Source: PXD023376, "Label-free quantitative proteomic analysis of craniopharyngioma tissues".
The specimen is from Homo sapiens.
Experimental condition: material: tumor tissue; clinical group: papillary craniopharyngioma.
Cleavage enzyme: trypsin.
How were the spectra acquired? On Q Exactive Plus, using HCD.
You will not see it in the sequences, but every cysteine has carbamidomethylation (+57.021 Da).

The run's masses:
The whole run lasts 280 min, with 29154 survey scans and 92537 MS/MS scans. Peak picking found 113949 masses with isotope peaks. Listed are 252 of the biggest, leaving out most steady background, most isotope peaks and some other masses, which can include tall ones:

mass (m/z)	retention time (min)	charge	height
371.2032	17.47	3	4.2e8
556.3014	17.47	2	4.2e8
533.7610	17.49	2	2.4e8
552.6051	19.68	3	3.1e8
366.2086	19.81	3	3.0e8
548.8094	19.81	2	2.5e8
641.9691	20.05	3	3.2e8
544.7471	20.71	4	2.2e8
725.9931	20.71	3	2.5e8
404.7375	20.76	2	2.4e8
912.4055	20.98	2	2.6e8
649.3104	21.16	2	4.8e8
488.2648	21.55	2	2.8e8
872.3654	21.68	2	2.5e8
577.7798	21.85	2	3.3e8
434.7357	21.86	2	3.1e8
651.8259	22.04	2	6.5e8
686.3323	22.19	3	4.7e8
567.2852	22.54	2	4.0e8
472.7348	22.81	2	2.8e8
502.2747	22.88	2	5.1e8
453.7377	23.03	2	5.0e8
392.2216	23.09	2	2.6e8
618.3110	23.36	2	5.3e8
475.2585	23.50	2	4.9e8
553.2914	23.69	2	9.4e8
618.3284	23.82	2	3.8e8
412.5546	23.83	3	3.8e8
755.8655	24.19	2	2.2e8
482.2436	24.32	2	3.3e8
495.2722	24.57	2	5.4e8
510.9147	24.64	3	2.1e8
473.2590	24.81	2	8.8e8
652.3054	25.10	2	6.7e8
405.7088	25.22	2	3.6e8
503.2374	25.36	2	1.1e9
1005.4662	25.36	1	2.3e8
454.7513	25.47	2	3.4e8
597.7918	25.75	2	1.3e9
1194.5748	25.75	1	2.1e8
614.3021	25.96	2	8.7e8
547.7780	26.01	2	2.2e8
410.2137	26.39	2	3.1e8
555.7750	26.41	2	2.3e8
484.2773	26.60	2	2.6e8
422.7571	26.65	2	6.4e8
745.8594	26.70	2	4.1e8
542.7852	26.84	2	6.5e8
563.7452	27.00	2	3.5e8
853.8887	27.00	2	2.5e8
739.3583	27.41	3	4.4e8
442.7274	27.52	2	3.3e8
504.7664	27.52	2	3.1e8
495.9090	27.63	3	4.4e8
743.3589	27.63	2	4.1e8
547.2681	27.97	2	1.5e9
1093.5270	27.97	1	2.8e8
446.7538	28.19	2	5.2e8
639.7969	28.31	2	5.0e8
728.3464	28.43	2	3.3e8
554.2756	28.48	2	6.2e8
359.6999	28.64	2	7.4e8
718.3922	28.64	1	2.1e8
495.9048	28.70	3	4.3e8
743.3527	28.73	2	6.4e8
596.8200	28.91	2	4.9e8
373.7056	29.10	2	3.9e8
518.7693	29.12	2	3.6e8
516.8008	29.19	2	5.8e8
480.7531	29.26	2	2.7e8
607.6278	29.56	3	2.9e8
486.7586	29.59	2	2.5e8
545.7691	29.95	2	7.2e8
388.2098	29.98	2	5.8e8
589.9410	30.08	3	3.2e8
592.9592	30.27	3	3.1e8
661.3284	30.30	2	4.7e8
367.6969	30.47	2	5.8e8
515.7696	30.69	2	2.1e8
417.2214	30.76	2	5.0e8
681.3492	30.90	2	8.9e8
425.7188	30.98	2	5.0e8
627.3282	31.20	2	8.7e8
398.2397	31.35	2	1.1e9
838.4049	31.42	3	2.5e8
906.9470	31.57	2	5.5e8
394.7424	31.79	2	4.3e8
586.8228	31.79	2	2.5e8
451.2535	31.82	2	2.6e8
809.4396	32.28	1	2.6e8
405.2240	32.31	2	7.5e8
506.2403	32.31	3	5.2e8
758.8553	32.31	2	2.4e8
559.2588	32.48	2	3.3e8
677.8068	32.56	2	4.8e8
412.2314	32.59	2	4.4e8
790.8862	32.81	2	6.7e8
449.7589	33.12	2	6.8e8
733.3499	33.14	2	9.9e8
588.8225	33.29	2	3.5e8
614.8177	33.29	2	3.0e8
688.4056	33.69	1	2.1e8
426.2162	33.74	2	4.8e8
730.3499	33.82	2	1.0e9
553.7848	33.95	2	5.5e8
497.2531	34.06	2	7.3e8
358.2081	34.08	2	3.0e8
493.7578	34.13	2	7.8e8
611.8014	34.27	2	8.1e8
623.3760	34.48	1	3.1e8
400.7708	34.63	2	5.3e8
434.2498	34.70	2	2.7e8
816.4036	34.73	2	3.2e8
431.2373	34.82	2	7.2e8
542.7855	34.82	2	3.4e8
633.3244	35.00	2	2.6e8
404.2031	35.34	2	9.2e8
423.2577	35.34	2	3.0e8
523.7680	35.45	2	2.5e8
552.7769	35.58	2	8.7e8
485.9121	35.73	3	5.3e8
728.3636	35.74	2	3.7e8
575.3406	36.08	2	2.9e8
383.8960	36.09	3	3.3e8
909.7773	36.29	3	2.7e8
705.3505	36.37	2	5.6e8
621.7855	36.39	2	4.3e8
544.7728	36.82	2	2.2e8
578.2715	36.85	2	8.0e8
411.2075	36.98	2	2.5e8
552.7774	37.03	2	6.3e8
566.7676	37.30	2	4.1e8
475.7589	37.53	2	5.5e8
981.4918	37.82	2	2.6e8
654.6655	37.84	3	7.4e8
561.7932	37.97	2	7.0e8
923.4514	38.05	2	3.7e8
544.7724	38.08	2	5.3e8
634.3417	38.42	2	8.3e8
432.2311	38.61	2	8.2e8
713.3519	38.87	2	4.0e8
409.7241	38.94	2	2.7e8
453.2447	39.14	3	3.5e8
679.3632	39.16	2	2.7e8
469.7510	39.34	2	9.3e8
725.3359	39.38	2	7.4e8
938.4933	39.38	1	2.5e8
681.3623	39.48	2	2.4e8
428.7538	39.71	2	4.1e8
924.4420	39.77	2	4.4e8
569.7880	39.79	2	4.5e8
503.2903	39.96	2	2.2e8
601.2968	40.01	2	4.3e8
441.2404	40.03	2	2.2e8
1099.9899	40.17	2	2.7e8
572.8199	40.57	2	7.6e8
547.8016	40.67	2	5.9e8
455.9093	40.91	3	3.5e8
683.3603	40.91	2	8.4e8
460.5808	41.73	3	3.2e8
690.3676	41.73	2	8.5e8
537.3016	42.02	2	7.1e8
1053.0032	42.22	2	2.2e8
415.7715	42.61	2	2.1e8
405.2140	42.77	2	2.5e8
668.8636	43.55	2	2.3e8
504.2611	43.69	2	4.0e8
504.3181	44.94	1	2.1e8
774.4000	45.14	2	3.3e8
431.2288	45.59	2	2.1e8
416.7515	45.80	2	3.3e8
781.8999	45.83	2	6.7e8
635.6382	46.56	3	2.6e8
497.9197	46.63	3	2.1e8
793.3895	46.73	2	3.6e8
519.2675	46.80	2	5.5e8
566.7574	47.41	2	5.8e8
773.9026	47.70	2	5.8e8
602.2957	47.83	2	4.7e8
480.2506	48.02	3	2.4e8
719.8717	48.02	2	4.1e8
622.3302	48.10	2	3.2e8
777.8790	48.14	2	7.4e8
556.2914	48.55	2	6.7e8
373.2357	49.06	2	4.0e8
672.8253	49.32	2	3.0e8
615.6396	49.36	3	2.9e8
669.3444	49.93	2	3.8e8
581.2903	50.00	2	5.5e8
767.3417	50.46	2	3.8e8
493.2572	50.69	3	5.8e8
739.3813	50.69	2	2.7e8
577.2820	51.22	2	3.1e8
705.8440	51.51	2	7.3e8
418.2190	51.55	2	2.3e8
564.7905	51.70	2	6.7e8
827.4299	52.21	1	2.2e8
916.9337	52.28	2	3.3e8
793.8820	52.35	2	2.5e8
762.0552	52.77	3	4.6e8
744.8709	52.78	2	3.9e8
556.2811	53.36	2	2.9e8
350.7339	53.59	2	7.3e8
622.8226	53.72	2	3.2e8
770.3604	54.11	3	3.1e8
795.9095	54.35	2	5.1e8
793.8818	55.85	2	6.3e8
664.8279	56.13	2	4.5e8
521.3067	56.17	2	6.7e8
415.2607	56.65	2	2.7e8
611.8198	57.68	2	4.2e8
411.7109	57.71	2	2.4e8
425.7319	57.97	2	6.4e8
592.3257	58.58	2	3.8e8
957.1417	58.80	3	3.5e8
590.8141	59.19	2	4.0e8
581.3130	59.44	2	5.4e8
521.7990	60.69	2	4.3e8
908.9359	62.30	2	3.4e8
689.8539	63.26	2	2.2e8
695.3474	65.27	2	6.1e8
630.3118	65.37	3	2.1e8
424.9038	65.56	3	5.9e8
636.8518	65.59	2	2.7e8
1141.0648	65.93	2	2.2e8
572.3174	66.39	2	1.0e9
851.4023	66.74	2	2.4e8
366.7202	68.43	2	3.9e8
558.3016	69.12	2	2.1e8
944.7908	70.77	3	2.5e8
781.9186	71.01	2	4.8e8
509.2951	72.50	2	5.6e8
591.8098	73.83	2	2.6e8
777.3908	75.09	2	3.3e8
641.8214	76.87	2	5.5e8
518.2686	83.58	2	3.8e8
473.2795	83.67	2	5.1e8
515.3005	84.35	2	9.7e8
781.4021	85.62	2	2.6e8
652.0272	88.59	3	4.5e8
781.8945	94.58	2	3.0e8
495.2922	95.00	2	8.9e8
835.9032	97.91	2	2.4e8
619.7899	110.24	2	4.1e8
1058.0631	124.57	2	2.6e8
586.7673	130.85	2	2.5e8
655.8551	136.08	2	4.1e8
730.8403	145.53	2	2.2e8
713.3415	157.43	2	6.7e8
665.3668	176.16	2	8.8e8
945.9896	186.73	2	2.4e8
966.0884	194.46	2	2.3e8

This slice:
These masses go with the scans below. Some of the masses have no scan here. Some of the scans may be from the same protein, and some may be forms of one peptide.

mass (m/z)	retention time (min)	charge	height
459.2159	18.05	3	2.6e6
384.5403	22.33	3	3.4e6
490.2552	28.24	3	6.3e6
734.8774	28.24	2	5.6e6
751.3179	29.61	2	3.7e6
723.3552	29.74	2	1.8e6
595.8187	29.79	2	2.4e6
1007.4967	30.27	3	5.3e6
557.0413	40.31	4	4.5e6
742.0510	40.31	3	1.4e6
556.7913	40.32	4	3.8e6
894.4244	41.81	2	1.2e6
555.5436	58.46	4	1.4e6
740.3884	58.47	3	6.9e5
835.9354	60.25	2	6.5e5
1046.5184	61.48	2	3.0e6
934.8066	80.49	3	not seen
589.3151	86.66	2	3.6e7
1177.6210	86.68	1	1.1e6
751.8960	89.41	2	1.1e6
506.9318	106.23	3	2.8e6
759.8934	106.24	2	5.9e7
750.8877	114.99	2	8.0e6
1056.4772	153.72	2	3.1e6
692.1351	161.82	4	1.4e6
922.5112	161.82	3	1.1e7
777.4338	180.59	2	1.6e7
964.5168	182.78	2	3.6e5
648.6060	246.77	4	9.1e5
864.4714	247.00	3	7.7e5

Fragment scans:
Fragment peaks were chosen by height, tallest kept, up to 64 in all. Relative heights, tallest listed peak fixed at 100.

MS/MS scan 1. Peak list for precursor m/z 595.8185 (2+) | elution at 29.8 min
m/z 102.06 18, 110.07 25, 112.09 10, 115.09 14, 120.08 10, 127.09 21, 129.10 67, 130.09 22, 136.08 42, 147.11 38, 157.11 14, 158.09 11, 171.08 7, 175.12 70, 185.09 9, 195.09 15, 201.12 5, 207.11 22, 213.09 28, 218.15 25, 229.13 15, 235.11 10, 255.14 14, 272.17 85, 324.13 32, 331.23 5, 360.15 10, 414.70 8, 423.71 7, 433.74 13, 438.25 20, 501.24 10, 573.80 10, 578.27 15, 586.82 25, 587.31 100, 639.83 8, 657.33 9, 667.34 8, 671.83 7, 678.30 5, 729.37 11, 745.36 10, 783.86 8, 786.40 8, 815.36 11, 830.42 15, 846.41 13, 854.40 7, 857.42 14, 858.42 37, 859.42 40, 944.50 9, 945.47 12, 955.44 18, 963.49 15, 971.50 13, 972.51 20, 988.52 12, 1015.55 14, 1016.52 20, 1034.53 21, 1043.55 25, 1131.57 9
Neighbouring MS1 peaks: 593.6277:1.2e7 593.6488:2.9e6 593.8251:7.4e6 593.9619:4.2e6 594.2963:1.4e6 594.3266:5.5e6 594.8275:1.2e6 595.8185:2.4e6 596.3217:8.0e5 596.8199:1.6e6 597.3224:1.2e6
Proposed sequence: RASGELMTVAR
Chance of being right: 99%
Protein: Glutamate--cysteine ligase catalytic subunit (GCLC, P48506)
Assignments:
| m/z | ion |
|---|---|
| 175.12 | y1 +R |
| 963.49 | y9 |
| 1034.53 | y10 +A |
| 501.24 | b5 |
| 745.36 | b7 +LM |
| 846.41 | b8 +T |
| 423.71 | b8++ |
| 945.47 | b9 +V |
| 1016.52 | b10 +A |
| 157.11 | y1-H2O |
| 158.09 | y1-NH3 |
| 229.13 | y2-NH3 |
| 859.42 | y8-NH3 |
| 414.70 | b8-H2O++ |
| 988.52 | a10 |
| 586.82 | parent-H2O++ |
| 587.31 | parent-NH3++ |
| 102.06 | immonium E |
| 112.09 | immonium R-NH3 |

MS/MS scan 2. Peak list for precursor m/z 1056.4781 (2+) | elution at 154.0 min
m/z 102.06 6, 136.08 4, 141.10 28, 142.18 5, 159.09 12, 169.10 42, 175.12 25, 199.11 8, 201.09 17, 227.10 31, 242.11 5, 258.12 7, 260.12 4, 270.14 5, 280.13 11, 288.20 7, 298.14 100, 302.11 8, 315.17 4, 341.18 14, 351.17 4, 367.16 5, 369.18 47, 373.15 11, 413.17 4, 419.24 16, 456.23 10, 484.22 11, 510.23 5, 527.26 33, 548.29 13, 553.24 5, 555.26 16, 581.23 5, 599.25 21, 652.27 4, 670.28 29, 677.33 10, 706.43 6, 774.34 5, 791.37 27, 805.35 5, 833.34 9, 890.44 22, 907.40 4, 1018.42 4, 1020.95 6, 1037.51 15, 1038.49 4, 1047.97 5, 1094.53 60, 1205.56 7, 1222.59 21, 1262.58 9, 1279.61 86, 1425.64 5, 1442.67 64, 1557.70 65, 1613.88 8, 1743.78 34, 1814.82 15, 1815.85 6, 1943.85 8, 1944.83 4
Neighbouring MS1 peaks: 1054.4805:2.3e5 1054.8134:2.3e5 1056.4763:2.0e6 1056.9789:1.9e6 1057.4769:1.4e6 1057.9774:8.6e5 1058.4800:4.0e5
Proposed sequence: APEAWDYGQGFVNEEMIR
Chance of being right: 99%
Protein: NADH-cytochrome b5 reductase 3 (CYB5R3, P00387)
Assignments:
| m/z | ion |
|---|---|
| 175.12 | y1 +R |
| 288.20 | y2 +I |
| 419.24 | y3 +M |
| 548.29 | y4 +E |
| 677.33 | y5 +E |
| 791.37 | y6 +N |
| 890.44 | y7 +V |
| 1037.51 | y8 +F |
| 1094.53 | y9 +G |
| 1222.59 | y10 +Q |
| 1279.61 | y11 +G |
| 1442.67 | y12 +Y |
| 1557.70 | y13 +D |
| 1743.78 | y14 +W |
| 1814.82 | y15 +A |
| 1943.85 | y16 +E |
| 1020.95 | y17++ +P |
| 169.10 | b2 +AP |
| 298.14 | b3 +E |
| 369.18 | b4 +A |
| 555.26 | b5 +W |
| 670.28 | b6 +D |
| 833.34 | b7 +Y |
| 1018.42 | b9 +GQ |
| 774.34 | y6-NH3 |
| 1205.56 | y10-NH3 |
| 1262.58 | y11-NH3 |
| 1425.64 | y12-NH3 |
| 280.13 | b3-H2O |
| 351.17 | b4-H2O |
| 652.27 | b6-H2O |
| 141.10 | a2 |
| 270.14 | a3 |
| 341.18 | a4 |
| 527.26 | a5 |
| 805.35 | a7 |
| 1047.97 | parent-NH3++ |
| 199.11 | internal-PE-CO |
| 201.09 | internal-EA |
| 227.10 | internal-PE |
| 258.12 | internal-AW |
| 302.11 | internal-WD |
| 373.15 | internal-AWD |
| 599.25 | internal-PEAWD |
| 102.06 | immonium E |
| 136.08 | immonium Y |
| 159.09 | immonium W |

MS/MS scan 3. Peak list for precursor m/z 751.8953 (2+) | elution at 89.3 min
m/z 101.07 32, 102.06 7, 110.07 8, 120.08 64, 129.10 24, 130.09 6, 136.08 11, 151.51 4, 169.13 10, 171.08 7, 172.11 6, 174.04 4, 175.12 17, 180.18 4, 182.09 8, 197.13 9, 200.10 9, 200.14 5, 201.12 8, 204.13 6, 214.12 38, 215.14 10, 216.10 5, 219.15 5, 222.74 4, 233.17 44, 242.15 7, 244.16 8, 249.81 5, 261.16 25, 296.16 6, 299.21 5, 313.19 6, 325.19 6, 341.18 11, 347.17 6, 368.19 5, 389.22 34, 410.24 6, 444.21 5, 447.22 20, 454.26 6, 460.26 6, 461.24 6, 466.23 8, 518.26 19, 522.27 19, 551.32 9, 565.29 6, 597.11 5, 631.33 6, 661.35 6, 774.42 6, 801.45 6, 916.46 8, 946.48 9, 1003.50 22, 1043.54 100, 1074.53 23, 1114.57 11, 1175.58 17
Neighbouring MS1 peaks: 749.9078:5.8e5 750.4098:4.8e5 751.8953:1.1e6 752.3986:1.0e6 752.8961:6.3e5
Proposed sequence: SLTSKAEPTAGAVDR
Chance of being right: 75%
Protein: Synaptonemal complex central element protein 1 (SYCE1, Q8N0S2), if the peptide is right
Assignments:
| m/z | ion |
|---|---|
| 175.12 | y1 +R |
| 389.22 | y3 +VD |
| 460.26 | y4 +A |
| 201.12 | b2 +SL |
| 1043.54 | b11 |
| 522.27 | b11++ |
| 1114.57 | b12 +A |
| 200.10 | internal-AGA |
| 102.06 | immonium E |

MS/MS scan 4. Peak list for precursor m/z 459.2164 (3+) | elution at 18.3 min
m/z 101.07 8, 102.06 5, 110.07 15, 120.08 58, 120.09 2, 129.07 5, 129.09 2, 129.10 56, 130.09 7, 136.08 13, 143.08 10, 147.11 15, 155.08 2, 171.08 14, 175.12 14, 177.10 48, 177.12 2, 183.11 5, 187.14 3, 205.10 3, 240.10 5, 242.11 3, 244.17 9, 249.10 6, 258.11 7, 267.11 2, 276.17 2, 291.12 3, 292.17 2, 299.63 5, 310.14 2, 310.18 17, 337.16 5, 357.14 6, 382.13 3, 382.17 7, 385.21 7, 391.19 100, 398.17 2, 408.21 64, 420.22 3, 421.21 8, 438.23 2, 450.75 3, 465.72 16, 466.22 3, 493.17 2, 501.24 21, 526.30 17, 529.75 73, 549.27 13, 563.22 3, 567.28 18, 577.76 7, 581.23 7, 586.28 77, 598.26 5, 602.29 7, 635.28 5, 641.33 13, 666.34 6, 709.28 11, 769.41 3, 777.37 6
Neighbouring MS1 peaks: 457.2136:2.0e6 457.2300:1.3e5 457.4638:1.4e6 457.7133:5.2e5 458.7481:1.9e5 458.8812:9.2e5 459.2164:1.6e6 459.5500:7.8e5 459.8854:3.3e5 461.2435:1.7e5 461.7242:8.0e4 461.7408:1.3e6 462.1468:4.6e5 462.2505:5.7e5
Proposed sequence: AQHEDQVEQYK picked at isotope +1
Chance of being right: 90%
Protein: Prelamin-A/C (LMNA, P02545)
Assignments:
| m/z | ion |
|---|---|
| 147.11 | y1 +K |
| 310.18 | y2 +Y |
| 438.23 | y3 +Q |
| 567.28 | y4 +E |
| 666.34 | y5 +V |
| 337.16 | b3 +AQH |
| 581.23 | b5 +ED |
| 291.12 | b5++ |
| 709.28 | b6 +Q |
| 129.10 | y1-H2O |
| 130.09 | y1-NH3 |
| 292.17 | y2-H2O |
| 420.22 | y3-H2O |
| 421.21 | y3-NH3 |
| 549.27 | y4-H2O |
| 777.37 | y6-NH3 |
| 563.22 | b5-H2O |
| 101.07 | immonium Q |
| 102.06 | immonium E |
| 110.07 | immonium H |
| 136.08 | immonium Y |

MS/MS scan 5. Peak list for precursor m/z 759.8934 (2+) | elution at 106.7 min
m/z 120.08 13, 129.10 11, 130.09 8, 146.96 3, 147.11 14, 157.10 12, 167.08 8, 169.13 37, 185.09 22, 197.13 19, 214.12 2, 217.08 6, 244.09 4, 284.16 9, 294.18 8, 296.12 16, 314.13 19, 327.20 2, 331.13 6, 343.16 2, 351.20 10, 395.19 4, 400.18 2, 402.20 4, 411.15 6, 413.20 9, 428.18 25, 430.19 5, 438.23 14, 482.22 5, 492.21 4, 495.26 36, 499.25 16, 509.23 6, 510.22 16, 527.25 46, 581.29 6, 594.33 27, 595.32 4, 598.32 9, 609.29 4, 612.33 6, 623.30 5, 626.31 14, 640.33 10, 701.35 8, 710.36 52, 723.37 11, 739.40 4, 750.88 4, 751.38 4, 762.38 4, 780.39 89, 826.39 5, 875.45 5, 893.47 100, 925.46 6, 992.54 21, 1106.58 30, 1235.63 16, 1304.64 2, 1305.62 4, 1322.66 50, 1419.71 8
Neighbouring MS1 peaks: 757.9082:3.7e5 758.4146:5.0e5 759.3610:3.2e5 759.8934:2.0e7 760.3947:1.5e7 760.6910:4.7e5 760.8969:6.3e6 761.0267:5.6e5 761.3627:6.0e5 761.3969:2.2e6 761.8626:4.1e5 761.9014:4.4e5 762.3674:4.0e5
Proposed sequence: VPSENVLGEVGSGFK
Chance of being right: 99%
Protein: Very long-chain specific acyl-CoA dehydrogenase, mitochondrial (ACADVL, P49748)
Assignments:
| m/z | ion |
|---|---|
| 147.11 | y1 +K |
| 294.18 | y2 +F |
| 351.20 | y3 +G |
| 438.23 | y4 +S |
| 495.26 | y5 +G |
| 594.33 | y6 +V |
| 723.37 | y7 +E |
| 780.39 | y8 +G |
| 893.47 | y9 +L |
| 992.54 | y10 +V |
| 1106.58 | y11 +N |
| 1235.63 | y12 +E |
| 1322.66 | y13 +S |
| 1419.71 | y14 +P |
| 710.36 | y14++ |
| 197.13 | b2 +VP |
| 284.16 | b3 +S |
| 413.20 | b4 +E |
| 527.25 | b5 +N |
| 626.31 | b6 +V |
| 739.40 | b7 +L |
| 925.46 | b9 +GE |
| 129.10 | y1-H2O |
| 130.09 | y1-NH3 |
| 762.38 | y8-H2O |
| 1304.64 | y13-H2O |
| 1305.62 | y13-NH3 |
| 701.35 | y14-H2O++ |
| 395.19 | b4-H2O |
| 509.23 | b5-H2O |
| 510.22 | b5-NH3 |
| 609.29 | b6-NH3 |
| 169.13 | a2 |
| 499.25 | a5 |
| 598.32 | a6 |
| 751.38 | parent-NH3++ |
| 157.10 | internal-VG |
| 167.08 | internal-PS-H2O |
| 185.09 | internal-PS |
| 214.12 | internal-NV |
| 217.08 | internal-SE |
| 244.09 | internal-EN |
| 296.12 | internal-PSE-H2O |
| 314.13 | internal-PSE |
| 327.20 | internal-NVL |
| 331.13 | internal-SEN |
| 343.16 | internal-ENV |
| 428.18 | internal-PSEN |
| 430.19 | internal-SENV |
| 640.33 | internal-PSENVL |
| 120.08 | immonium F |

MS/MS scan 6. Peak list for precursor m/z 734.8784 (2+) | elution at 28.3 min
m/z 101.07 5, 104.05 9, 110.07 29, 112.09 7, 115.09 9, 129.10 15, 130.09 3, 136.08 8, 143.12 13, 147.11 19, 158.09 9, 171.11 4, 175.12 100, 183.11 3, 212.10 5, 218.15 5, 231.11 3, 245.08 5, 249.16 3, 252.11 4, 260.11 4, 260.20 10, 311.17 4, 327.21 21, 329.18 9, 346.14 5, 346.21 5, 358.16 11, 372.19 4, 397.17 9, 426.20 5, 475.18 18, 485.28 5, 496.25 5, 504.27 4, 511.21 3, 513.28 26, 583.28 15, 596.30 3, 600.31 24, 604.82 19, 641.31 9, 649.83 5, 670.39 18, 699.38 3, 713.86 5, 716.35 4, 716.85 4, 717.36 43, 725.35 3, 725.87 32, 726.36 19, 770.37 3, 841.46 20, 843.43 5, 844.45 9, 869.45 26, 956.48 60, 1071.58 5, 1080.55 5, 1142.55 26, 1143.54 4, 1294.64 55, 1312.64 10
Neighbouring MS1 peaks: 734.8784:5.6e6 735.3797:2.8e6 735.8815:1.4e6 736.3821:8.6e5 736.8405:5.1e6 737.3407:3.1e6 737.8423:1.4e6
Proposed sequence: GLRGEP[Oxidation]GSVPNVDR
Chance of being right: 90%
Protein: Collagen alpha-1(VII) chain (COL7A1, Q02388)
Assignments:
| m/z | ion |
|---|---|
| 175.12 | y1 +R |
| 600.31 | y5 |
| 699.38 | y6 +V |
| 843.43 | y8 +GS |
| 956.48 | y9 +P[Oxidation] |
| 1142.55 | y11 +GE |
| 649.83 | y12++ +R |
| 171.11 | b2 +GL |
| 327.21 | b3 +R |
| 513.28 | b5 +GE |
| 770.37 | b8 +P[Oxidation]GS |
| 869.45 | b9 +V |
| 1080.55 | b11 +PN |
| 1294.64 | b13 +VD |
| 158.09 | y1-NH3 |
| 372.19 | y3-NH3 |
| 583.28 | y5-NH3 |
| 641.31 | y12-NH3++ |
| 496.25 | b5-NH3 |
| 143.12 | a2 |
| 485.28 | a5 |
| 841.46 | a9 |
| 725.87 | parent-H2O++ |
| 726.36 | parent-NH3++ |
| 212.10 | internal-PN |
| 311.17 | internal-VPN |
| 426.20 | internal-PNVD |
| 112.09 | immonium R-NH3 |

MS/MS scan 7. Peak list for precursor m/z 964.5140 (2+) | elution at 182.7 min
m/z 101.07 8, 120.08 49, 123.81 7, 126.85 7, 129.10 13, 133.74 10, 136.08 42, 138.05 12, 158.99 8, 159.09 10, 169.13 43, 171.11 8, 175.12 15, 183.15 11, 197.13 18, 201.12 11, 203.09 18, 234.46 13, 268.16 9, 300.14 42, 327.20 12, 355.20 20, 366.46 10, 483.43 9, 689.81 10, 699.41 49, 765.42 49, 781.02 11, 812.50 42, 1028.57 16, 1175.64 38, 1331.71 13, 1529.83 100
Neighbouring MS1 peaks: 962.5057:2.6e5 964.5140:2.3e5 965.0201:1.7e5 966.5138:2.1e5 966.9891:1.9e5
Proposed sequence: MAPVPTGVFTDIPISNIR
Chance of being right: 99%
Protein: Dihydrolipoyllysine-residue acetyltransferase component of pyruvate dehydrogenase complex, mitochondrial (DLAT, P10515)
Assignments:
| m/z | ion |
|---|---|
| 175.12 | y1 +R |
| 699.41 | y6 |
| 812.50 | y7 +I |
| 1028.57 | y9 +TD |
| 1175.64 | y10 +F |
| 1529.83 | y14 |
| 765.42 | y14++ |
| 203.09 | b2 +MA |
| 300.14 | b3 +P |
| 169.13 | internal-PV-CO |
| 197.13 | internal-PV |
| 201.12 | internal-IS |
| 268.16 | internal-APV |
| 355.20 | internal-VPTG |
| 120.08 | immonium F |

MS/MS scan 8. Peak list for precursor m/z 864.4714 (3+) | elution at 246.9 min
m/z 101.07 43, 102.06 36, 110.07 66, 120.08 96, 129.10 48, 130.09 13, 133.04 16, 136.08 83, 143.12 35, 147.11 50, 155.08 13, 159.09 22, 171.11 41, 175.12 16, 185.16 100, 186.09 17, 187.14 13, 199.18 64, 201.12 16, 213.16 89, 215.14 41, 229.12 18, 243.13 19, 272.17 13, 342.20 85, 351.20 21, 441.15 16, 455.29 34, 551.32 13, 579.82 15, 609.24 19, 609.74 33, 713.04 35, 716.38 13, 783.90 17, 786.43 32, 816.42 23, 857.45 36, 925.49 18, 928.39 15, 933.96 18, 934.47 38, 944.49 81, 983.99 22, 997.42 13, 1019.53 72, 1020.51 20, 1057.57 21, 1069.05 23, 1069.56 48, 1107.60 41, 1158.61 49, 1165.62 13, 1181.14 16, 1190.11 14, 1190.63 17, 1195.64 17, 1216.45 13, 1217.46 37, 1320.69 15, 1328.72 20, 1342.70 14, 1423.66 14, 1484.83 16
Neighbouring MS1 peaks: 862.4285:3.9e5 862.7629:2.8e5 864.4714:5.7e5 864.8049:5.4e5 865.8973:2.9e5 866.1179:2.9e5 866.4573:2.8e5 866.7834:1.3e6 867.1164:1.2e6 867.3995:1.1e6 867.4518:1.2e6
Proposed sequence: LVEIVGMHDLGVGITLGAHQSIGFK
Chance of being right: 99%
Protein: Very long-chain specific acyl-CoA dehydrogenase, mitochondrial (ACADVL, P49748)
Assignments:
| m/z | ion |
|---|---|
| 147.11 | y1 +K |
| 351.20 | y3 +GF |
| 551.32 | y5 +SI |
| 816.42 | y7 +HQ |
| 944.49 | y9 +GA |
| 1057.57 | y10 +L |
| 1158.61 | y11 +T |
| 579.82 | y11++ |
| 1328.72 | y13 +GI |
| 1484.83 | y15 +GV |
| 925.49 | y18++ +HDL |
| 1019.53 | y20++ +GM |
| 1069.05 | y21++ +V |
| 1190.11 | y23++ +EI |
| 213.16 | b2 +LV |
| 342.20 | b3 +E |
| 455.29 | b4 +I |
| 1107.60 | b10 |
| 1320.69 | b13 +GVG |
| 129.10 | y1-H2O |
| 130.09 | y1-NH3 |
| 1181.14 | y23-H2O++ |
| 185.16 | a2 |
| 143.12 | internal-LG-CO |
| 171.11 | internal-LG |
| 187.14 | internal-IT-CO |
| 201.12 | internal-SI |
| 215.14 | internal-IT |
| 229.12 | internal-VE |
| 243.13 | internal-EI |
| 441.15 | internal-GMHD |
| 101.07 | immonium Q |
| 102.06 | immonium E |
| 110.07 | immonium H |
| 120.08 | immonium F |
| 1069.56 | y21++ isotope |

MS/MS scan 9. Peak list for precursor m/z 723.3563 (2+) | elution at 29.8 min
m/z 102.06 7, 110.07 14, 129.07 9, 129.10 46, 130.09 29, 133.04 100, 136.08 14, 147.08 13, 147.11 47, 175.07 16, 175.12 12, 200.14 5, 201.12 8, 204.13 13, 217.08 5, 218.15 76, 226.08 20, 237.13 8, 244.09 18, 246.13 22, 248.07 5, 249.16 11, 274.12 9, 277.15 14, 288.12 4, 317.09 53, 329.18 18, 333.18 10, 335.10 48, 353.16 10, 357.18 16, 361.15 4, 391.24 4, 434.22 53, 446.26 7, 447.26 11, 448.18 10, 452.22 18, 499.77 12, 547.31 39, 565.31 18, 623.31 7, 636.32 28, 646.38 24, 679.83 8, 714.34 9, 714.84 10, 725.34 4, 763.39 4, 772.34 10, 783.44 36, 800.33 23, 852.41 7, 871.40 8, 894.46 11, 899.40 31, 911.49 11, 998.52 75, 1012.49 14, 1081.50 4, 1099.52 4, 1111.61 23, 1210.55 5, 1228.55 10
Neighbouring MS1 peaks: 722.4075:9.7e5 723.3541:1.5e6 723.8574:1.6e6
Proposed sequence: SSCISQHVISEAK
Chance of being right: 99%
Protein: Latent-transforming growth factor beta-binding protein 4 (LTBP4, Q8N2S1)
Assignments:
| m/z | ion |
|---|---|
| 147.11 | y1 +K |
| 218.15 | y2 +A |
| 434.22 | y4 +SE |
| 547.31 | y5 +I |
| 646.38 | y6 +V |
| 783.44 | y7 +H |
| 911.49 | y8 +Q |
| 998.52 | y9 +S |
| 499.77 | y9++ |
| 1111.61 | y10 +I |
| 636.32 | y11++ +C |
| 679.83 | y12++ +S |
| 175.07 | b2 +SS |
| 335.10 | b3 +C |
| 448.18 | b4 +I |
| 800.33 | b7 +SQH |
| 899.40 | b8 +V |
| 1012.49 | b9 +I |
| 1099.52 | b10 +S |
| 1228.55 | b11 +E |
| 129.10 | y1-H2O |
| 130.09 | y1-NH3 |
| 200.14 | y2-H2O |
| 201.12 | y2-NH3 |
| 329.18 | y3-H2O |
| 894.46 | y8-NH3 |
| 317.09 | b3-H2O |
| 1081.50 | b10-H2O |
| 1210.55 | b11-H2O |
| 147.08 | a2 |
| 772.34 | a7 |
| 871.40 | a8 |
| 714.34 | parent-H2O++ |
| 714.84 | parent-NH3++ |
| 217.08 | internal-SE |
| 237.13 | internal-HV |
| 246.13 | internal-CI-CO |
| 248.07 | internal-SC |
| 274.12 | internal-CI |
| 288.12 | internal-SEA |
| 353.16 | internal-SQH |
| 361.15 | internal-SCI |
| 452.22 | internal-SQHV |
| 102.06 | immonium E |
| 110.07 | immonium H |
| 133.04 | immonium C(cam) |

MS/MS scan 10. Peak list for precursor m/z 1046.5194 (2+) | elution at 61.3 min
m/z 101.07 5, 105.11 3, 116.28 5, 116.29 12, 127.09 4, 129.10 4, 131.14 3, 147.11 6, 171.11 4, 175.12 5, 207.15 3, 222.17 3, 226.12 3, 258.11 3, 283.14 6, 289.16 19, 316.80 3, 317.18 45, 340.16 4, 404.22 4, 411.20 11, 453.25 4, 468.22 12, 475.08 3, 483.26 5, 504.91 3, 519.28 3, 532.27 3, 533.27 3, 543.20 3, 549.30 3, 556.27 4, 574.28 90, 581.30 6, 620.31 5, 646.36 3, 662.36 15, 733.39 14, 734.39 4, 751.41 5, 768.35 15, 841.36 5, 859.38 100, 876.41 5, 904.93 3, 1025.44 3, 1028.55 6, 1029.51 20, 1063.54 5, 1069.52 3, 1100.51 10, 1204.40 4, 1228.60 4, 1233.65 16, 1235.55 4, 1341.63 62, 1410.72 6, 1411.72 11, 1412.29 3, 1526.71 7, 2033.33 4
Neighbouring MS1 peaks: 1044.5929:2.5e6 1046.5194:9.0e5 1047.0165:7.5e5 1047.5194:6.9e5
Proposed sequence: GLLGPQGQP[Oxidation]GAAGIP[Oxidation]GDP[Oxidation]GSP[Oxidation]GK
Chance of being right: 70%
Protein: Collagen alpha-1(VII) chain (COL7A1, Q02388), if the peptide is right
Assignments:
| m/z | ion |
|---|---|
| 147.11 | y1 +K |
| 317.18 | y3 +P[Oxidation]G |
| 404.22 | y4 +S |
| 574.28 | y6 +P[Oxidation]G |
| 859.38 | y9 +P[Oxidation]GD |
| 1100.51 | y12 +AGI |
| 1228.60 | y14 +GA |
| 1341.63 | y15 +P[Oxidation] |
| 1526.71 | y17 +GQ |
| 876.41 | y19++ +PQ |
| 904.93 | y20++ +G |
| 171.11 | b2 +GL |
| 751.41 | b8 |
| 1063.54 | b12 |
| 1233.65 | b14 +GI |
| 129.10 | y1-H2O |
| 556.27 | y6-H2O |
| 841.36 | y9-H2O |
| 549.30 | b6-NH3 |
| 733.39 | b8-H2O |
| 734.39 | b8-NH3 |
| 226.12 | internal-PQ |
| 258.11 | internal-P[Oxidation]GS |
| 283.14 | internal-GPQ |
| 340.16 | internal-GPQG |
| 411.20 | internal-PQGQ |
| 483.26 | internal-P[Oxidation]GAAGI |
| 543.20 | internal-P[Oxidation]GDP[Oxidation]GS |
| 101.07 | immonium Q |

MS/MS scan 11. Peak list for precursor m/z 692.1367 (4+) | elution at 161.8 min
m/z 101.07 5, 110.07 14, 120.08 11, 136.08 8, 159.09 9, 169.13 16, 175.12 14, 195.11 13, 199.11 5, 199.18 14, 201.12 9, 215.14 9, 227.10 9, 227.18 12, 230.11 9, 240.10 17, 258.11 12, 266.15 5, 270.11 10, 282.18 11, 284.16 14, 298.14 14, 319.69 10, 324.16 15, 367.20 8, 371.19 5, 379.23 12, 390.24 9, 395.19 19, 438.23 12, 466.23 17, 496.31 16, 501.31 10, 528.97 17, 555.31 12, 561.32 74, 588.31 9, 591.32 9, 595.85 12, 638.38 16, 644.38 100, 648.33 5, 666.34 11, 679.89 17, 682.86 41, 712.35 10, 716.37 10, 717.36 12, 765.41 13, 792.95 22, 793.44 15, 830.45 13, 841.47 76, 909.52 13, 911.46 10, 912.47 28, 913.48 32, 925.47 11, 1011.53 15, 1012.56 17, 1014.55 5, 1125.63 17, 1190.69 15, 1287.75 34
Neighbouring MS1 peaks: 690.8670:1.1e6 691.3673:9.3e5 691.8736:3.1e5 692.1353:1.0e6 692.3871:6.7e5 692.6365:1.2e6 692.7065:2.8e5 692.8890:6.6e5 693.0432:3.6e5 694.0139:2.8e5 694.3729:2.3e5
Proposed sequence: EGTPVSIVVTTPPEAPPALGTLHVVQR
Chance of being right: 90%
Protein: Collagen alpha-1(VII) chain (COL7A1, Q02388)
Assignments:
| m/z | ion |
|---|---|
| 175.12 | y1 +R |
| 501.31 | y4 +VVQ |
| 638.38 | y5 +H |
| 319.69 | y5++ |
| 909.52 | y8 +GTL |
| 1190.69 | y11 +PAL |
| 595.85 | y11++ |
| 1287.75 | y12 +P |
| 644.38 | y12++ |
| 679.89 | y13++ +A |
| 792.95 | y15++ +PE |
| 528.97 | y15+++ |
| 841.47 | y16++ +P |
| 561.32 | y16+++ |
| 270.11 | b3-H2O |
| 466.23 | b5-H2O |
| 666.34 | b7-H2O |
| 765.41 | b8-H2O |
| 195.11 | internal-PP |
| 199.11 | internal-TP |
| 201.12 | internal-SI |
| 215.14 | internal-TL |
| 227.10 | internal-PE |
| 266.15 | internal-APP |
| 282.18 | internal-PAL |
| 284.16 | internal-PVS |
| 298.14 | internal-PEA |
| 324.16 | internal-PPE |
| 379.23 | internal-PPAL |
| 395.19 | internal-PPEA |
| 101.07 | immonium Q |
| 110.07 | immonium H |

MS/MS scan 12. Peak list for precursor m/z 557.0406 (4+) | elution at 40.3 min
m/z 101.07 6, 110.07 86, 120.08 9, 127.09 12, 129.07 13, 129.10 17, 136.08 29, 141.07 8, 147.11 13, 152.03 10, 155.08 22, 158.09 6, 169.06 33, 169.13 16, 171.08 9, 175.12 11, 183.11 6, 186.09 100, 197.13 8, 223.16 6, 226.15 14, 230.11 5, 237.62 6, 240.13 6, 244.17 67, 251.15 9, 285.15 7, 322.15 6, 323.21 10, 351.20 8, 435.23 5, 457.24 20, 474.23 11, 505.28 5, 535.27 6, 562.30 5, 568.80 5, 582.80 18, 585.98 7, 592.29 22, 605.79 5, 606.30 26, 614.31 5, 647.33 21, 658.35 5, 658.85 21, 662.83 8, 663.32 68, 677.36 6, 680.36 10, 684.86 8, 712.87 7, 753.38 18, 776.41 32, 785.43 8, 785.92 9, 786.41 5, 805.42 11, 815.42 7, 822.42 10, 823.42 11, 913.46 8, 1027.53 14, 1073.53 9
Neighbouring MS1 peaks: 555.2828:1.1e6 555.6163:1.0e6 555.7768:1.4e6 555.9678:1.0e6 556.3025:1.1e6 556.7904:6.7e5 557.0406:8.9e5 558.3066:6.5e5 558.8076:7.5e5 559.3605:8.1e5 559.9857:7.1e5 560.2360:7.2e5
Proposed sequence: GQVPSHLHGSTPIHLGATAGMR picked at isotope +1
Chance of being right: 99%
Protein: Ectonucleoside triphosphate diphosphohydrolase 3 (ENTPD3, O75355)
Assignments:
| m/z | ion |
|---|---|
| 175.12 | y1 +R |
| 535.27 | y5 |
| 663.32 | y7 +GA |
| 776.41 | y8 +L |
| 562.30 | y11++ +PIH |
| 684.86 | y14++ +GST |
| 753.38 | y15++ +H |
| 585.98 | y17+++ +HL |
| 647.33 | y19+++ +PS |
| 680.36 | y20+++ +V |
| 186.09 | b2 +GQ |
| 285.15 | b3 +V |
| 606.30 | b6 +PSH |
| 913.46 | b9 +LHG |
| 457.24 | b9++ |
| 169.06 | b2-NH3 |
| 158.09 | a2 |
| 129.07 | internal-GA |
| 169.13 | internal-VP-CO |
| 197.13 | internal-VP |
| 223.16 | internal-HL-CO |
| 230.11 | internal-GAT |
| 251.15 | internal-HL |
| 322.15 | internal-PSH |
| 435.23 | internal-PSHL |
| 101.07 | immonium Q |
| 110.07 | immonium H |

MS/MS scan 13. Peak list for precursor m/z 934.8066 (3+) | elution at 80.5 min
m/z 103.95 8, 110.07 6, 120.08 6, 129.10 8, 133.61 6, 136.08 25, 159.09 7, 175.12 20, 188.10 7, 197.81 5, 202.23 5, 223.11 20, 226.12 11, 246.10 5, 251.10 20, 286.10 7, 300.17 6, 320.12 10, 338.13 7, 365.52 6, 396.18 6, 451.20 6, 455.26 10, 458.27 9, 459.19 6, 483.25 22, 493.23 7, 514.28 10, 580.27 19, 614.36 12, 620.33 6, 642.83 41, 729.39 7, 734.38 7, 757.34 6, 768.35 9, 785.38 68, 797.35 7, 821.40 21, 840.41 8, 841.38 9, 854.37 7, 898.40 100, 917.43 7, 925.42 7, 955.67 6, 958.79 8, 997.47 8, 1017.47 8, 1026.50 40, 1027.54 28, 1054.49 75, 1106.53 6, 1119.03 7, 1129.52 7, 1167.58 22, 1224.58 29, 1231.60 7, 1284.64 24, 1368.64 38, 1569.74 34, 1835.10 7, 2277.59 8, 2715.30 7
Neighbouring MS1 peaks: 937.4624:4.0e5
Proposed sequence: GLLGPQGQP[Oxidation]GAAGIP[Oxidation]GDP[Oxidation]GSP[Oxidation]GKDGVP[Oxidation]GIR
Chance of being right: 35%
Protein: Collagen alpha-1(VII) chain (COL7A1, Q02388), if the peptide is right
Assignments:
| m/z | ion |
|---|---|
| 175.12 | y1 +R |
| 458.27 | y4 +P[Oxidation]GI |
| 614.36 | y6 +GV |
| 729.39 | y7 +D |
| 1027.54 | y10 +P[Oxidation]GK |
| 514.28 | y10++ |
| 1284.64 | y13 +P[Oxidation]GS |
| 642.83 | y13++ |
| 1569.74 | y16 +P[Oxidation]GD |
| 785.38 | y16++ |
| 1026.50 | y22++ |
| 1119.03 | y24++ +GQ |
| 1231.60 | y26++ +PQ |
| 840.41 | y27+++ +G |
| 734.38 | b8-NH3 |
| 286.10 | internal-P[Oxidation]GD |
| 483.25 | internal-P[Oxidation]GAAGI |

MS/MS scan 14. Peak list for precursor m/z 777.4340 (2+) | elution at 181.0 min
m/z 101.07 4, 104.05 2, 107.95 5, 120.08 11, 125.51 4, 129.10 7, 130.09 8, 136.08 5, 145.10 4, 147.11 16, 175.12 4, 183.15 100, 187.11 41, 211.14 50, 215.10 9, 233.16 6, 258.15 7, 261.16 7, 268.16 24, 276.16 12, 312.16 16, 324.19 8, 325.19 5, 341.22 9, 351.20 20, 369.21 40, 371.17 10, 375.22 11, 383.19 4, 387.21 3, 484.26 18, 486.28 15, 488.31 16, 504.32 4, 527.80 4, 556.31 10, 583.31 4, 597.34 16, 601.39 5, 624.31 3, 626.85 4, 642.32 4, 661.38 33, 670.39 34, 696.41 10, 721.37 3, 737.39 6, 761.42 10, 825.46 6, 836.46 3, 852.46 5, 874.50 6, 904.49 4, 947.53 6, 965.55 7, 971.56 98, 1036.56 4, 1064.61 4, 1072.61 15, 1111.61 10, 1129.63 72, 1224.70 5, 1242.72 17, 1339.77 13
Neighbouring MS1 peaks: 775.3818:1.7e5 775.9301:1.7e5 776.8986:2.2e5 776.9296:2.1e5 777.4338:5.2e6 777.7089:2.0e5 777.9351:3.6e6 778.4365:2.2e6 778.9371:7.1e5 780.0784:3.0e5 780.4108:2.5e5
Proposed sequence: DVPLGTPLCIIVEK
Chance of being right: 99%
Protein: Dihydrolipoyllysine-residue acetyltransferase component of pyruvate dehydrogenase complex, mitochondrial (DLAT, P10515)
Assignments:
| m/z | ion |
|---|---|
| 147.11 | y1 +K |
| 276.16 | y2 +E |
| 375.22 | y3 +V |
| 488.31 | y4 +I |
| 601.39 | y5 +I |
| 761.42 | y6 +C |
| 874.50 | y7 +L |
| 971.56 | y8 +P |
| 486.28 | y8++ |
| 1072.61 | y9 +T |
| 1129.63 | y10 +G |
| 1242.72 | y11 +L |
| 1339.77 | y12 +P |
| 670.39 | y12++ |
| 215.10 | b2 +DV |
| 312.16 | b3 +P |
| 583.31 | b6 +LGT |
| 129.10 | y1-H2O |
| 130.09 | y1-NH3 |
| 258.15 | y2-H2O |
| 527.80 | y9-H2O++ |
| 1111.61 | y10-H2O |
| 556.31 | y10-H2O++ |
| 1224.70 | y11-H2O |
| 661.38 | y12-H2O++ |
| 187.11 | a2 |
| 183.15 | internal-PL-CO |
| 211.14 | internal-PL |
| 268.16 | internal-PLG |
| 369.21 | internal-PLGT |
| 371.17 | internal-PLC |
| 387.21 | internal-LCI |
| 484.26 | internal-PLCI |
| 597.34 | internal-PLCII |
| 696.41 | internal-PLCIIV |

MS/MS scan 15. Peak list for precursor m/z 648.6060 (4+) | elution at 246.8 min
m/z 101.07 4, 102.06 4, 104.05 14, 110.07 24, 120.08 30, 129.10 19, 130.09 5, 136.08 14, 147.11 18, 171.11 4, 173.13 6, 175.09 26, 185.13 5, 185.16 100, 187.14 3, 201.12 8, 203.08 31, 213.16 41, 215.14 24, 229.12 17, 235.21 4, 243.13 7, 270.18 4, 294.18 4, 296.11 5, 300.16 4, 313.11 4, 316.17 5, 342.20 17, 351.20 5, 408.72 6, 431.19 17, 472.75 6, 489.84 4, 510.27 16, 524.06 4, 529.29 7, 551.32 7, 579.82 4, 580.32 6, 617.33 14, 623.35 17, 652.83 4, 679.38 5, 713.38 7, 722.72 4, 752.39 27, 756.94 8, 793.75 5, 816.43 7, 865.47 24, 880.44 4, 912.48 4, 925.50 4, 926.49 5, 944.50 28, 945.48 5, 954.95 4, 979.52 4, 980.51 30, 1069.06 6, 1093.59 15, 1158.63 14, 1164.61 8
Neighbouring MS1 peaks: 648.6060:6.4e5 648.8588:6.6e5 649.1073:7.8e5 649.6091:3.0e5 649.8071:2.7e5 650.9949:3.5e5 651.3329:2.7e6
The same neutral mass as scan 8, in a different charge state and at about the same time. The peaks in common include that scan's y3, y5, y7, y9, y11, y11++, y18++ and y21++.
Proposed sequence: LVEIVGMHDLGVGITLGAHQSIGFK
Chance of being right: 99%
Protein: Very long-chain specific acyl-CoA dehydrogenase, mitochondrial (ACADVL, P49748)
Assignments:
| m/z | ion |
|---|---|
| 147.11 | y1 +K |
| 294.18 | y2 +F |
| 351.20 | y3 +G |
| 551.32 | y5 +SI |
| 679.38 | y6 +Q |
| 816.43 | y7 +H |
| 408.72 | y7++ |
| 944.50 | y9 +GA |
| 472.75 | y9++ |
| 529.29 | y10++ +L |
| 1158.63 | y11 +T |
| 579.82 | y11++ |
| 925.50 | y18++ |
| 617.33 | y18+++ |
| 1069.06 | y21++ +VGM |
| 793.75 | y23+++ +EI |
| 213.16 | b2 +LV |
| 342.20 | b3 +E |
| 1164.61 | b11 |
| 129.10 | y1-H2O |
| 130.09 | y1-NH3 |
| 926.49 | y9-H2O |
| 185.16 | a2 |
| 171.11 | internal-LG |
| 173.13 | internal-SI-CO |
| 187.14 | internal-IT-CO |
| 201.12 | internal-SI |
| 215.14 | internal-IT |
| 229.12 | internal-VE |
| 243.13 | internal-EI |
| 270.18 | internal-IVG |
| 101.07 | immonium Q |
| 102.06 | immonium E |
| 104.05 | immonium M |
| 110.07 | immonium H |
| 120.08 | immonium F |
| 580.32 | y11++ isotope |

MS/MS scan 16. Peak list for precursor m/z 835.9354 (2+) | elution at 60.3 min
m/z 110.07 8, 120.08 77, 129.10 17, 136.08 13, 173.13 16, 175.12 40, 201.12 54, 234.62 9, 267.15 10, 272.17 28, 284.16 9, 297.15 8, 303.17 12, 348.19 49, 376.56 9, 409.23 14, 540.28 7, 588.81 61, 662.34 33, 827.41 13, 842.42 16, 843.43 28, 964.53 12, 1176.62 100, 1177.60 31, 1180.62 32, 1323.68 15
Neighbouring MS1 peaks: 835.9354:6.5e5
Proposed sequence: SLFFPDEAINKHPR
Chance of being right: 99%
Protein: Glutamate--cysteine ligase catalytic subunit (GCLC, P48506)
Assignments:
| m/z | ion |
|---|---|
| 175.12 | y1 +R |
| 272.17 | y2 +P |
| 409.23 | y3 +H |
| 964.53 | y8 |
| 540.28 | y9++ +D |
| 1176.62 | y10 +P |
| 588.81 | y10++ |
| 1323.68 | y11 +F |
| 662.34 | y11++ |
| 201.12 | b2 +SL |
| 348.19 | b3 +F |
| 173.13 | a2 |
| 827.41 | parent-NH3++ |
| 110.07 | immonium H |
| 120.08 | immonium F |

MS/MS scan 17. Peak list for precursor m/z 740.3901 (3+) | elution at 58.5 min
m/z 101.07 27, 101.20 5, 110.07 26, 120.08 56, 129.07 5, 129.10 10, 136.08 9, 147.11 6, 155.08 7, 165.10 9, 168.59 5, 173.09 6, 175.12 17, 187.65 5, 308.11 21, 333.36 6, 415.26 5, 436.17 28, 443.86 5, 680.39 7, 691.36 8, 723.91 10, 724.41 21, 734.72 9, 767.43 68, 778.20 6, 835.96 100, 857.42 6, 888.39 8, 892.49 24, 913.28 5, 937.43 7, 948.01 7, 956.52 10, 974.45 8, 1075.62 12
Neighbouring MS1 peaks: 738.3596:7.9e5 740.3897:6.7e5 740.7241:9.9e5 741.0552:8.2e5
Proposed sequence: FCQLHSSGARPPAPAVPGLTR
Chance of being right: 90%
Protein: Latent-transforming growth factor beta-binding protein 4 (LTBP4, Q8N2S1)
Assignments:
| m/z | ion |
|---|---|
| 175.12 | y1 +R |
| 1075.62 | y11 |
| 680.39 | y14++ +GAR |
| 723.91 | y15++ +S |
| 767.43 | y16++ +S |
| 835.96 | y17++ +H |
| 892.49 | y18++ +L |
| 956.52 | y19++ +Q |
| 691.36 | y20+++ +C |
| 308.11 | b2 +FC |
| 436.17 | b3 +Q |
| 948.01 | y19-NH3++ |
| 734.72 | parent-NH3+++ |
| 129.07 | internal-GA |
| 155.08 | internal-PG |
| 101.07 | immonium Q |
| 110.07 | immonium H |
| 120.08 | immonium F |

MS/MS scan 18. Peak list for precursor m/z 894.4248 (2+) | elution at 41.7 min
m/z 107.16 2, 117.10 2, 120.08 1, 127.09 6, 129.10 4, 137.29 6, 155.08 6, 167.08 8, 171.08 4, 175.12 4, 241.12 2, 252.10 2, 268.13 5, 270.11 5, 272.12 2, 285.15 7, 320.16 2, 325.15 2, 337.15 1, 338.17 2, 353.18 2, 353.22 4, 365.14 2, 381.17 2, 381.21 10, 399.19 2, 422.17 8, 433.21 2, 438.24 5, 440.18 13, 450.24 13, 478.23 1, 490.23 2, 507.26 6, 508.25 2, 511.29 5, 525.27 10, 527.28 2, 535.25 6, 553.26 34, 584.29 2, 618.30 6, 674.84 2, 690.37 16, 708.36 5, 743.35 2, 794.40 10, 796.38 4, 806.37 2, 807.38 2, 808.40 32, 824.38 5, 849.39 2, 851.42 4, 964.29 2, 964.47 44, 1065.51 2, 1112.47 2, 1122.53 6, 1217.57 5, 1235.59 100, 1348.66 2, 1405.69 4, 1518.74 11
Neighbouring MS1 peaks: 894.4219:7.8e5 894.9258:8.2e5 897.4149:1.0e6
Proposed sequence: DGPP[Oxidation]GLP[Oxidation]GTP[Oxidation]GPP[Oxidation]GP[Oxidation]P[Oxidation]GPK
Chance of being right: 25%
Other possibilities: DGPP[Oxidation]GLP[Oxidation]GTP[Oxidation]GPP[Oxidation]GPP[Oxidation]GP[Oxidation]K (25%); DGPP[Oxidation]GLP[Oxidation]GTP[Oxidation]GP[Oxidation]P[Oxidation]GPP[Oxidation]GPK (10%)
Protein: Collagen alpha-1(VII) chain (COL7A1, Q02388), if the peptide is right
Assignments (top candidate):
| m/z | ion |
|---|---|
| 527.28 | y5 |
| 794.40 | y8 +PP[Oxidation]G |
| 851.42 | y9 +G |
| 964.47 | y10 +P[Oxidation] |
| 1065.51 | y11 +T |
| 1122.53 | y12 +G |
| 1235.59 | y13 +P[Oxidation] |
| 618.30 | y13++ |
| 1348.66 | y14 +L |
| 674.84 | y14++ |
| 1405.69 | y15 +G |
| 1518.74 | y16 +P[Oxidation] |
| 808.40 | y17++ +P |
| 270.11 | b3 +DGP |
| 440.18 | b5 +P[Oxidation]G |
| 553.26 | b6 +L |
| 824.38 | b9 +P[Oxidation]GT |
| 129.10 | y1-H2O |
| 252.10 | b3-H2O |
| 365.14 | b4-H2O |
| 422.17 | b5-H2O |
| 535.25 | b6-H2O |
| 806.37 | b9-H2O |
| 525.27 | a6 |
| 796.38 | a9 |
| 127.09 | internal-GP-CO |
| 155.08 | internal-GP |
| 171.08 | internal-P[Oxidation]G |
| 268.13 | internal-GPP[Oxidation] |
| 272.12 | internal-P[Oxidation]GT |
| 325.15 | internal-GPP[Oxidation]G |
| 381.21 | internal-PP[Oxidation]GL |

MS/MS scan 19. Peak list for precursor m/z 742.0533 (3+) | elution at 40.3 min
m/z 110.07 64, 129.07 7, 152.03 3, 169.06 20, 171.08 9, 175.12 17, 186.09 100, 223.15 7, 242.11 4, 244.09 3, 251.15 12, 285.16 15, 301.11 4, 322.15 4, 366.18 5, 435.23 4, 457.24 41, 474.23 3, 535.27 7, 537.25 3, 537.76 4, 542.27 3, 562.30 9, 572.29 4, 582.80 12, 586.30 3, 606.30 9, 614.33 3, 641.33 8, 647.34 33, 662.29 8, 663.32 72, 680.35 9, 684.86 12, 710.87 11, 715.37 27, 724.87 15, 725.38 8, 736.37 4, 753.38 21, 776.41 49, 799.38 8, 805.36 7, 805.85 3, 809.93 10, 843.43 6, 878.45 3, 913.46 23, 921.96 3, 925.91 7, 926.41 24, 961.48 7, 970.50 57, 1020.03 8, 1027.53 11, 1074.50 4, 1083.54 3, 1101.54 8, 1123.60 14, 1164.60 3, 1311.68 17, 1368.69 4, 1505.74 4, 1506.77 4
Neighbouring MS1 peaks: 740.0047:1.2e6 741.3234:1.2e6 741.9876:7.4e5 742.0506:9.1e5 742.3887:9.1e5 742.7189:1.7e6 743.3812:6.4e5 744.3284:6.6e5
Proposed sequence: GQVPSHLHGSTPIHLGATAGMR
Chance of being right: 99%
Protein: Ectonucleoside triphosphate diphosphohydrolase 3 (ENTPD3, O75355)
Assignments:
| m/z | ion |
|---|---|
| 175.12 | y1 +R |
| 535.27 | y5 |
| 663.32 | y7 +GA |
| 776.41 | y8 +L |
| 1123.60 | y11 +PIH |
| 562.30 | y11++ |
| 1368.69 | y14 +GST |
| 684.86 | y14++ |
| 1505.74 | y15 +H |
| 753.38 | y15++ |
| 878.45 | y17++ +HL |
| 921.96 | y18++ +S |
| 970.50 | y19++ +P |
| 1020.03 | y20++ +V |
| 680.35 | y20+++ |
| 186.09 | b2 +GQ |
| 285.16 | b3 +V |
| 606.30 | b6 +PSH |
| 913.46 | b9 +LHG |
| 457.24 | b9++ |
| 1101.54 | b11 +ST |
| 1311.68 | b13 +PI |
| 724.87 | b14++ +H |
| 809.93 | b16++ +LG |
| 961.48 | y19-H2O++ |
| 169.06 | b2-NH3 |
| 1083.54 | b11-H2O |
| 542.27 | b11-H2O++ |
| 647.34 | b13-H2O++ |
| 736.37 | parent-NH3+++ |
| 129.07 | internal-GA |
| 223.15 | internal-HL-CO |
| 251.15 | internal-HL |
| 322.15 | internal-PSH |
| 435.23 | internal-PSHL |
| 572.29 | internal-PSHLH |
| 110.07 | immonium H |

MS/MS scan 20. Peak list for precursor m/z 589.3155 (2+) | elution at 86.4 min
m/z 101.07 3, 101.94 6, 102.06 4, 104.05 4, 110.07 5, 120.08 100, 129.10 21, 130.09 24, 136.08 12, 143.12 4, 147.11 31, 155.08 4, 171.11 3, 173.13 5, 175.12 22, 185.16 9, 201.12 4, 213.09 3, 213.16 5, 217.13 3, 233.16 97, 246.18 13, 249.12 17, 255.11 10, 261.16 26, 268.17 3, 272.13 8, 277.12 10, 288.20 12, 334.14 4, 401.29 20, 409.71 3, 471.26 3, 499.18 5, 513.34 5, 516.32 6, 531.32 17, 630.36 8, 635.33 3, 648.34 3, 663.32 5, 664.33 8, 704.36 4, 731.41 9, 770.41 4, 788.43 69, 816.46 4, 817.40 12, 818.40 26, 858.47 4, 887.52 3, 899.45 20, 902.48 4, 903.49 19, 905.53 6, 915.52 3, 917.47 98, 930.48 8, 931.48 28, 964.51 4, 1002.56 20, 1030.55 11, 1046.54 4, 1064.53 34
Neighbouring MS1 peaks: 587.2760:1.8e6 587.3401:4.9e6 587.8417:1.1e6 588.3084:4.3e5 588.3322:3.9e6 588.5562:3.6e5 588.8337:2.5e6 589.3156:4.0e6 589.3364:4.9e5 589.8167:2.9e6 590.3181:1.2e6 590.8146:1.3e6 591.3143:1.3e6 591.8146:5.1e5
Proposed sequence: IFEGTNDILR
Chance of being right: 99%
Protein: Very long-chain specific acyl-CoA dehydrogenase, mitochondrial (ACADVL, P49748)
Assignments:
| m/z | ion |
|---|---|
| 175.12 | y1 +R |
| 288.20 | y2 +L |
| 401.29 | y3 +I |
| 516.32 | y4 +D |
| 630.36 | y5 +N |
| 731.41 | y6 +T |
| 788.43 | y7 +G |
| 917.47 | y8 +E |
| 1064.53 | y9 +F |
| 261.16 | b2 +IF |
| 770.41 | y7-H2O |
| 899.45 | y8-H2O |
| 233.16 | a2 |
| 249.12 | internal-FE-CO |
| 277.12 | internal-FE |
| 334.14 | internal-FEG |
| 102.06 | immonium E |
| 120.08 | immonium F |

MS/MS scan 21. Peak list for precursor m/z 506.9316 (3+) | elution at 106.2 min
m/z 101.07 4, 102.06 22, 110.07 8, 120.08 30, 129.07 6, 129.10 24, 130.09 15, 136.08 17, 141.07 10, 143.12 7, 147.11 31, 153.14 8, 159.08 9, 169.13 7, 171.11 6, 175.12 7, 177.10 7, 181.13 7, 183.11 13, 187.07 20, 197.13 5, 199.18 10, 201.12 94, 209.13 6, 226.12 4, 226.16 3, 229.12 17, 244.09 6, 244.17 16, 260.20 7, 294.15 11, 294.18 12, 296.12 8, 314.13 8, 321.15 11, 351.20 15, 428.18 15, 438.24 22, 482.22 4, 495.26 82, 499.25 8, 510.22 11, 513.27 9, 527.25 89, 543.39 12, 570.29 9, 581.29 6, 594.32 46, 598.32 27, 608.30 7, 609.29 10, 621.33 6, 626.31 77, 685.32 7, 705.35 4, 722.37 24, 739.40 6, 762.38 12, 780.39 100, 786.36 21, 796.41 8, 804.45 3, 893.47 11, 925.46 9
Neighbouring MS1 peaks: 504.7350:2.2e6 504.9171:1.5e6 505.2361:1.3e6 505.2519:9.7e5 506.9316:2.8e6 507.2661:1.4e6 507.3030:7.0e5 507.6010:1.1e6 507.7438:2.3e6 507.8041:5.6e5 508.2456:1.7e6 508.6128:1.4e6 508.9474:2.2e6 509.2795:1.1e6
Same neutral mass as scan 5, at another charge and at about the same time. Shared peaks include that scan's y1, y2, y3, y4, y5, y6, y8 and y9.
Proposed sequence: VPSENVLGEVGSGFK
Chance of being right: 99%
Protein: Very long-chain specific acyl-CoA dehydrogenase, mitochondrial (ACADVL, P49748)
Assignments:
| m/z | ion |
|---|---|
| 147.11 | y1 +K |
| 294.18 | y2 +F |
| 351.20 | y3 +G |
| 438.24 | y4 +S |
| 495.26 | y5 +G |
| 594.32 | y6 +V |
| 780.39 | y8 +GE |
| 893.47 | y9 +L |
| 197.13 | b2 +VP |
| 527.25 | b5 +SEN |
| 626.31 | b6 +V |
| 739.40 | b7 +L |
| 796.41 | b8 +G |
| 925.46 | b9 +E |
| 129.10 | y1-H2O |
| 130.09 | y1-NH3 |
| 705.35 | y7-H2O |
| 762.38 | y8-H2O |
| 510.22 | b5-NH3 |
| 608.30 | b6-H2O |
| 609.29 | b6-NH3 |
| 722.37 | b7-NH3 |
| 169.13 | a2 |
| 499.25 | a5 |
| 598.32 | a6 |
| 143.12 | internal-LG-CO |
| 159.08 | internal-GE-CO |
| 171.11 | internal-LG |
| 187.07 | internal-GE |
| 201.12 | internal-EV-CO |
| 229.12 | internal-EV |
| 244.09 | internal-EN |
| 296.12 | internal-PSE-H2O |
| 314.13 | internal-PSE |
| 428.18 | internal-PSEN |
| 102.06 | immonium E |
| 120.08 | immonium F |

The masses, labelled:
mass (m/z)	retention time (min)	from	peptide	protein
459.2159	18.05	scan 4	AQHEDQVEQYK picked at isotope +1	LMNA
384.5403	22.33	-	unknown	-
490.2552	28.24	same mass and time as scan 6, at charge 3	GLRGEP[Oxidation]GSVPNVDR	COL7A1
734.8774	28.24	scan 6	GLRGEP[Oxidation]GSVPNVDR	COL7A1
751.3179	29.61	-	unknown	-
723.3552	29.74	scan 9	SSCISQHVISEAK	LTBP4
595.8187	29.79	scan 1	RASGELMTVAR	GCLC
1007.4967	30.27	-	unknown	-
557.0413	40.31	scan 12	GQVPSHLHGSTPIHLGATAGMR picked at isotope +1	ENTPD3
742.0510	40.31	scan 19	GQVPSHLHGSTPIHLGATAGMR	ENTPD3
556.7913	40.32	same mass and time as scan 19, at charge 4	GQVPSHLHGSTPIHLGATAGMR	ENTPD3
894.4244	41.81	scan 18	DGPP[Oxidation]GLP[Oxidation]GTP[Oxidation]GPP[Oxidation]GP[Oxidation]P[Oxidation]GPK (only a guess)	COL7A1, if the peptide is right
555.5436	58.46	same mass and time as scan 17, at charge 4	FCQLHSSGARPPAPAVPGLTR	LTBP4
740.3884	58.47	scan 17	FCQLHSSGARPPAPAVPGLTR	LTBP4
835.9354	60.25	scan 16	SLFFPDEAINKHPR	GCLC
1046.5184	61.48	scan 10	GLLGPQGQP[Oxidation]GAAGIP[Oxidation]GDP[Oxidation]GSP[Oxidation]GK (uncertain)	COL7A1, if the peptide is right
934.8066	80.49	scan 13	GLLGPQGQP[Oxidation]GAAGIP[Oxidation]GDP[Oxidation]GSP[Oxidation]GKDGVP[Oxidation]GIR (only a guess)	COL7A1, if the peptide is right
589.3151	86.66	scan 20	IFEGTNDILR	ACADVL
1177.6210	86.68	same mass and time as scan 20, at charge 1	IFEGTNDILR	ACADVL
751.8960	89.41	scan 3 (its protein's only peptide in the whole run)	SLTSKAEPTAGAVDR (uncertain)	SYCE1, if the peptide is right (rests on one peptide)
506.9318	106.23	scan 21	VPSENVLGEVGSGFK	ACADVL
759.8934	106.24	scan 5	VPSENVLGEVGSGFK	ACADVL
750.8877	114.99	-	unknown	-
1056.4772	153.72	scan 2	APEAWDYGQGFVNEEMIR	CYB5R3
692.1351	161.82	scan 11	EGTPVSIVVTTPPEAPPALGTLHVVQR	COL7A1
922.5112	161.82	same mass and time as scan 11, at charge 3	EGTPVSIVVTTPPEAPPALGTLHVVQR	COL7A1
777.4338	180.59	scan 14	DVPLGTPLCIIVEK	DLAT
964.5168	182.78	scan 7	MAPVPTGVFTDIPISNIR	DLAT
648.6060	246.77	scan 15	LVEIVGMHDLGVGITLGAHQSIGFK	ACADVL
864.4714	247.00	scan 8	LVEIVGMHDLGVGITLGAHQSIGFK	ACADVL

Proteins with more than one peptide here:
- Scans 1 and 16: 2 peptides of Glutamate--cysteine ligase catalytic subunit (GCLC, P48506). These scans cover residues 172-185 and 565-575 of its 637 residues.
- Scans 5, 8, 15, 20 and 21: 3 peptides of Very long-chain specific acyl-CoA dehydrogenase, mitochondrial (ACADVL, P49748). These scans cover residues 163-187, 317-331 and 460-469 of its 655 residues.
- Scans 6 and 11: 2 peptides of Collagen alpha-1(VII) chain (COL7A1, Q02388). These scans cover residues 852-878 and 1931-1944 of its 2944 residues. Scans 10, 13 and 18 may belong here too.
- Scans 7 and 14: 2 peptides of Dihydrolipoyllysine-residue acetyltransferase component of pyruvate dehydrogenase complex, mitochondrial (DLAT, P10515). These scans cover residues 283-296 and 412-429 of its 647 residues.
- Scans 9 and 17: 2 peptides of Latent-transforming growth factor beta-binding protein 4 (LTBP4, Q8N2S1). These scans cover residues 179-199 and 394-406 of its 1624 residues.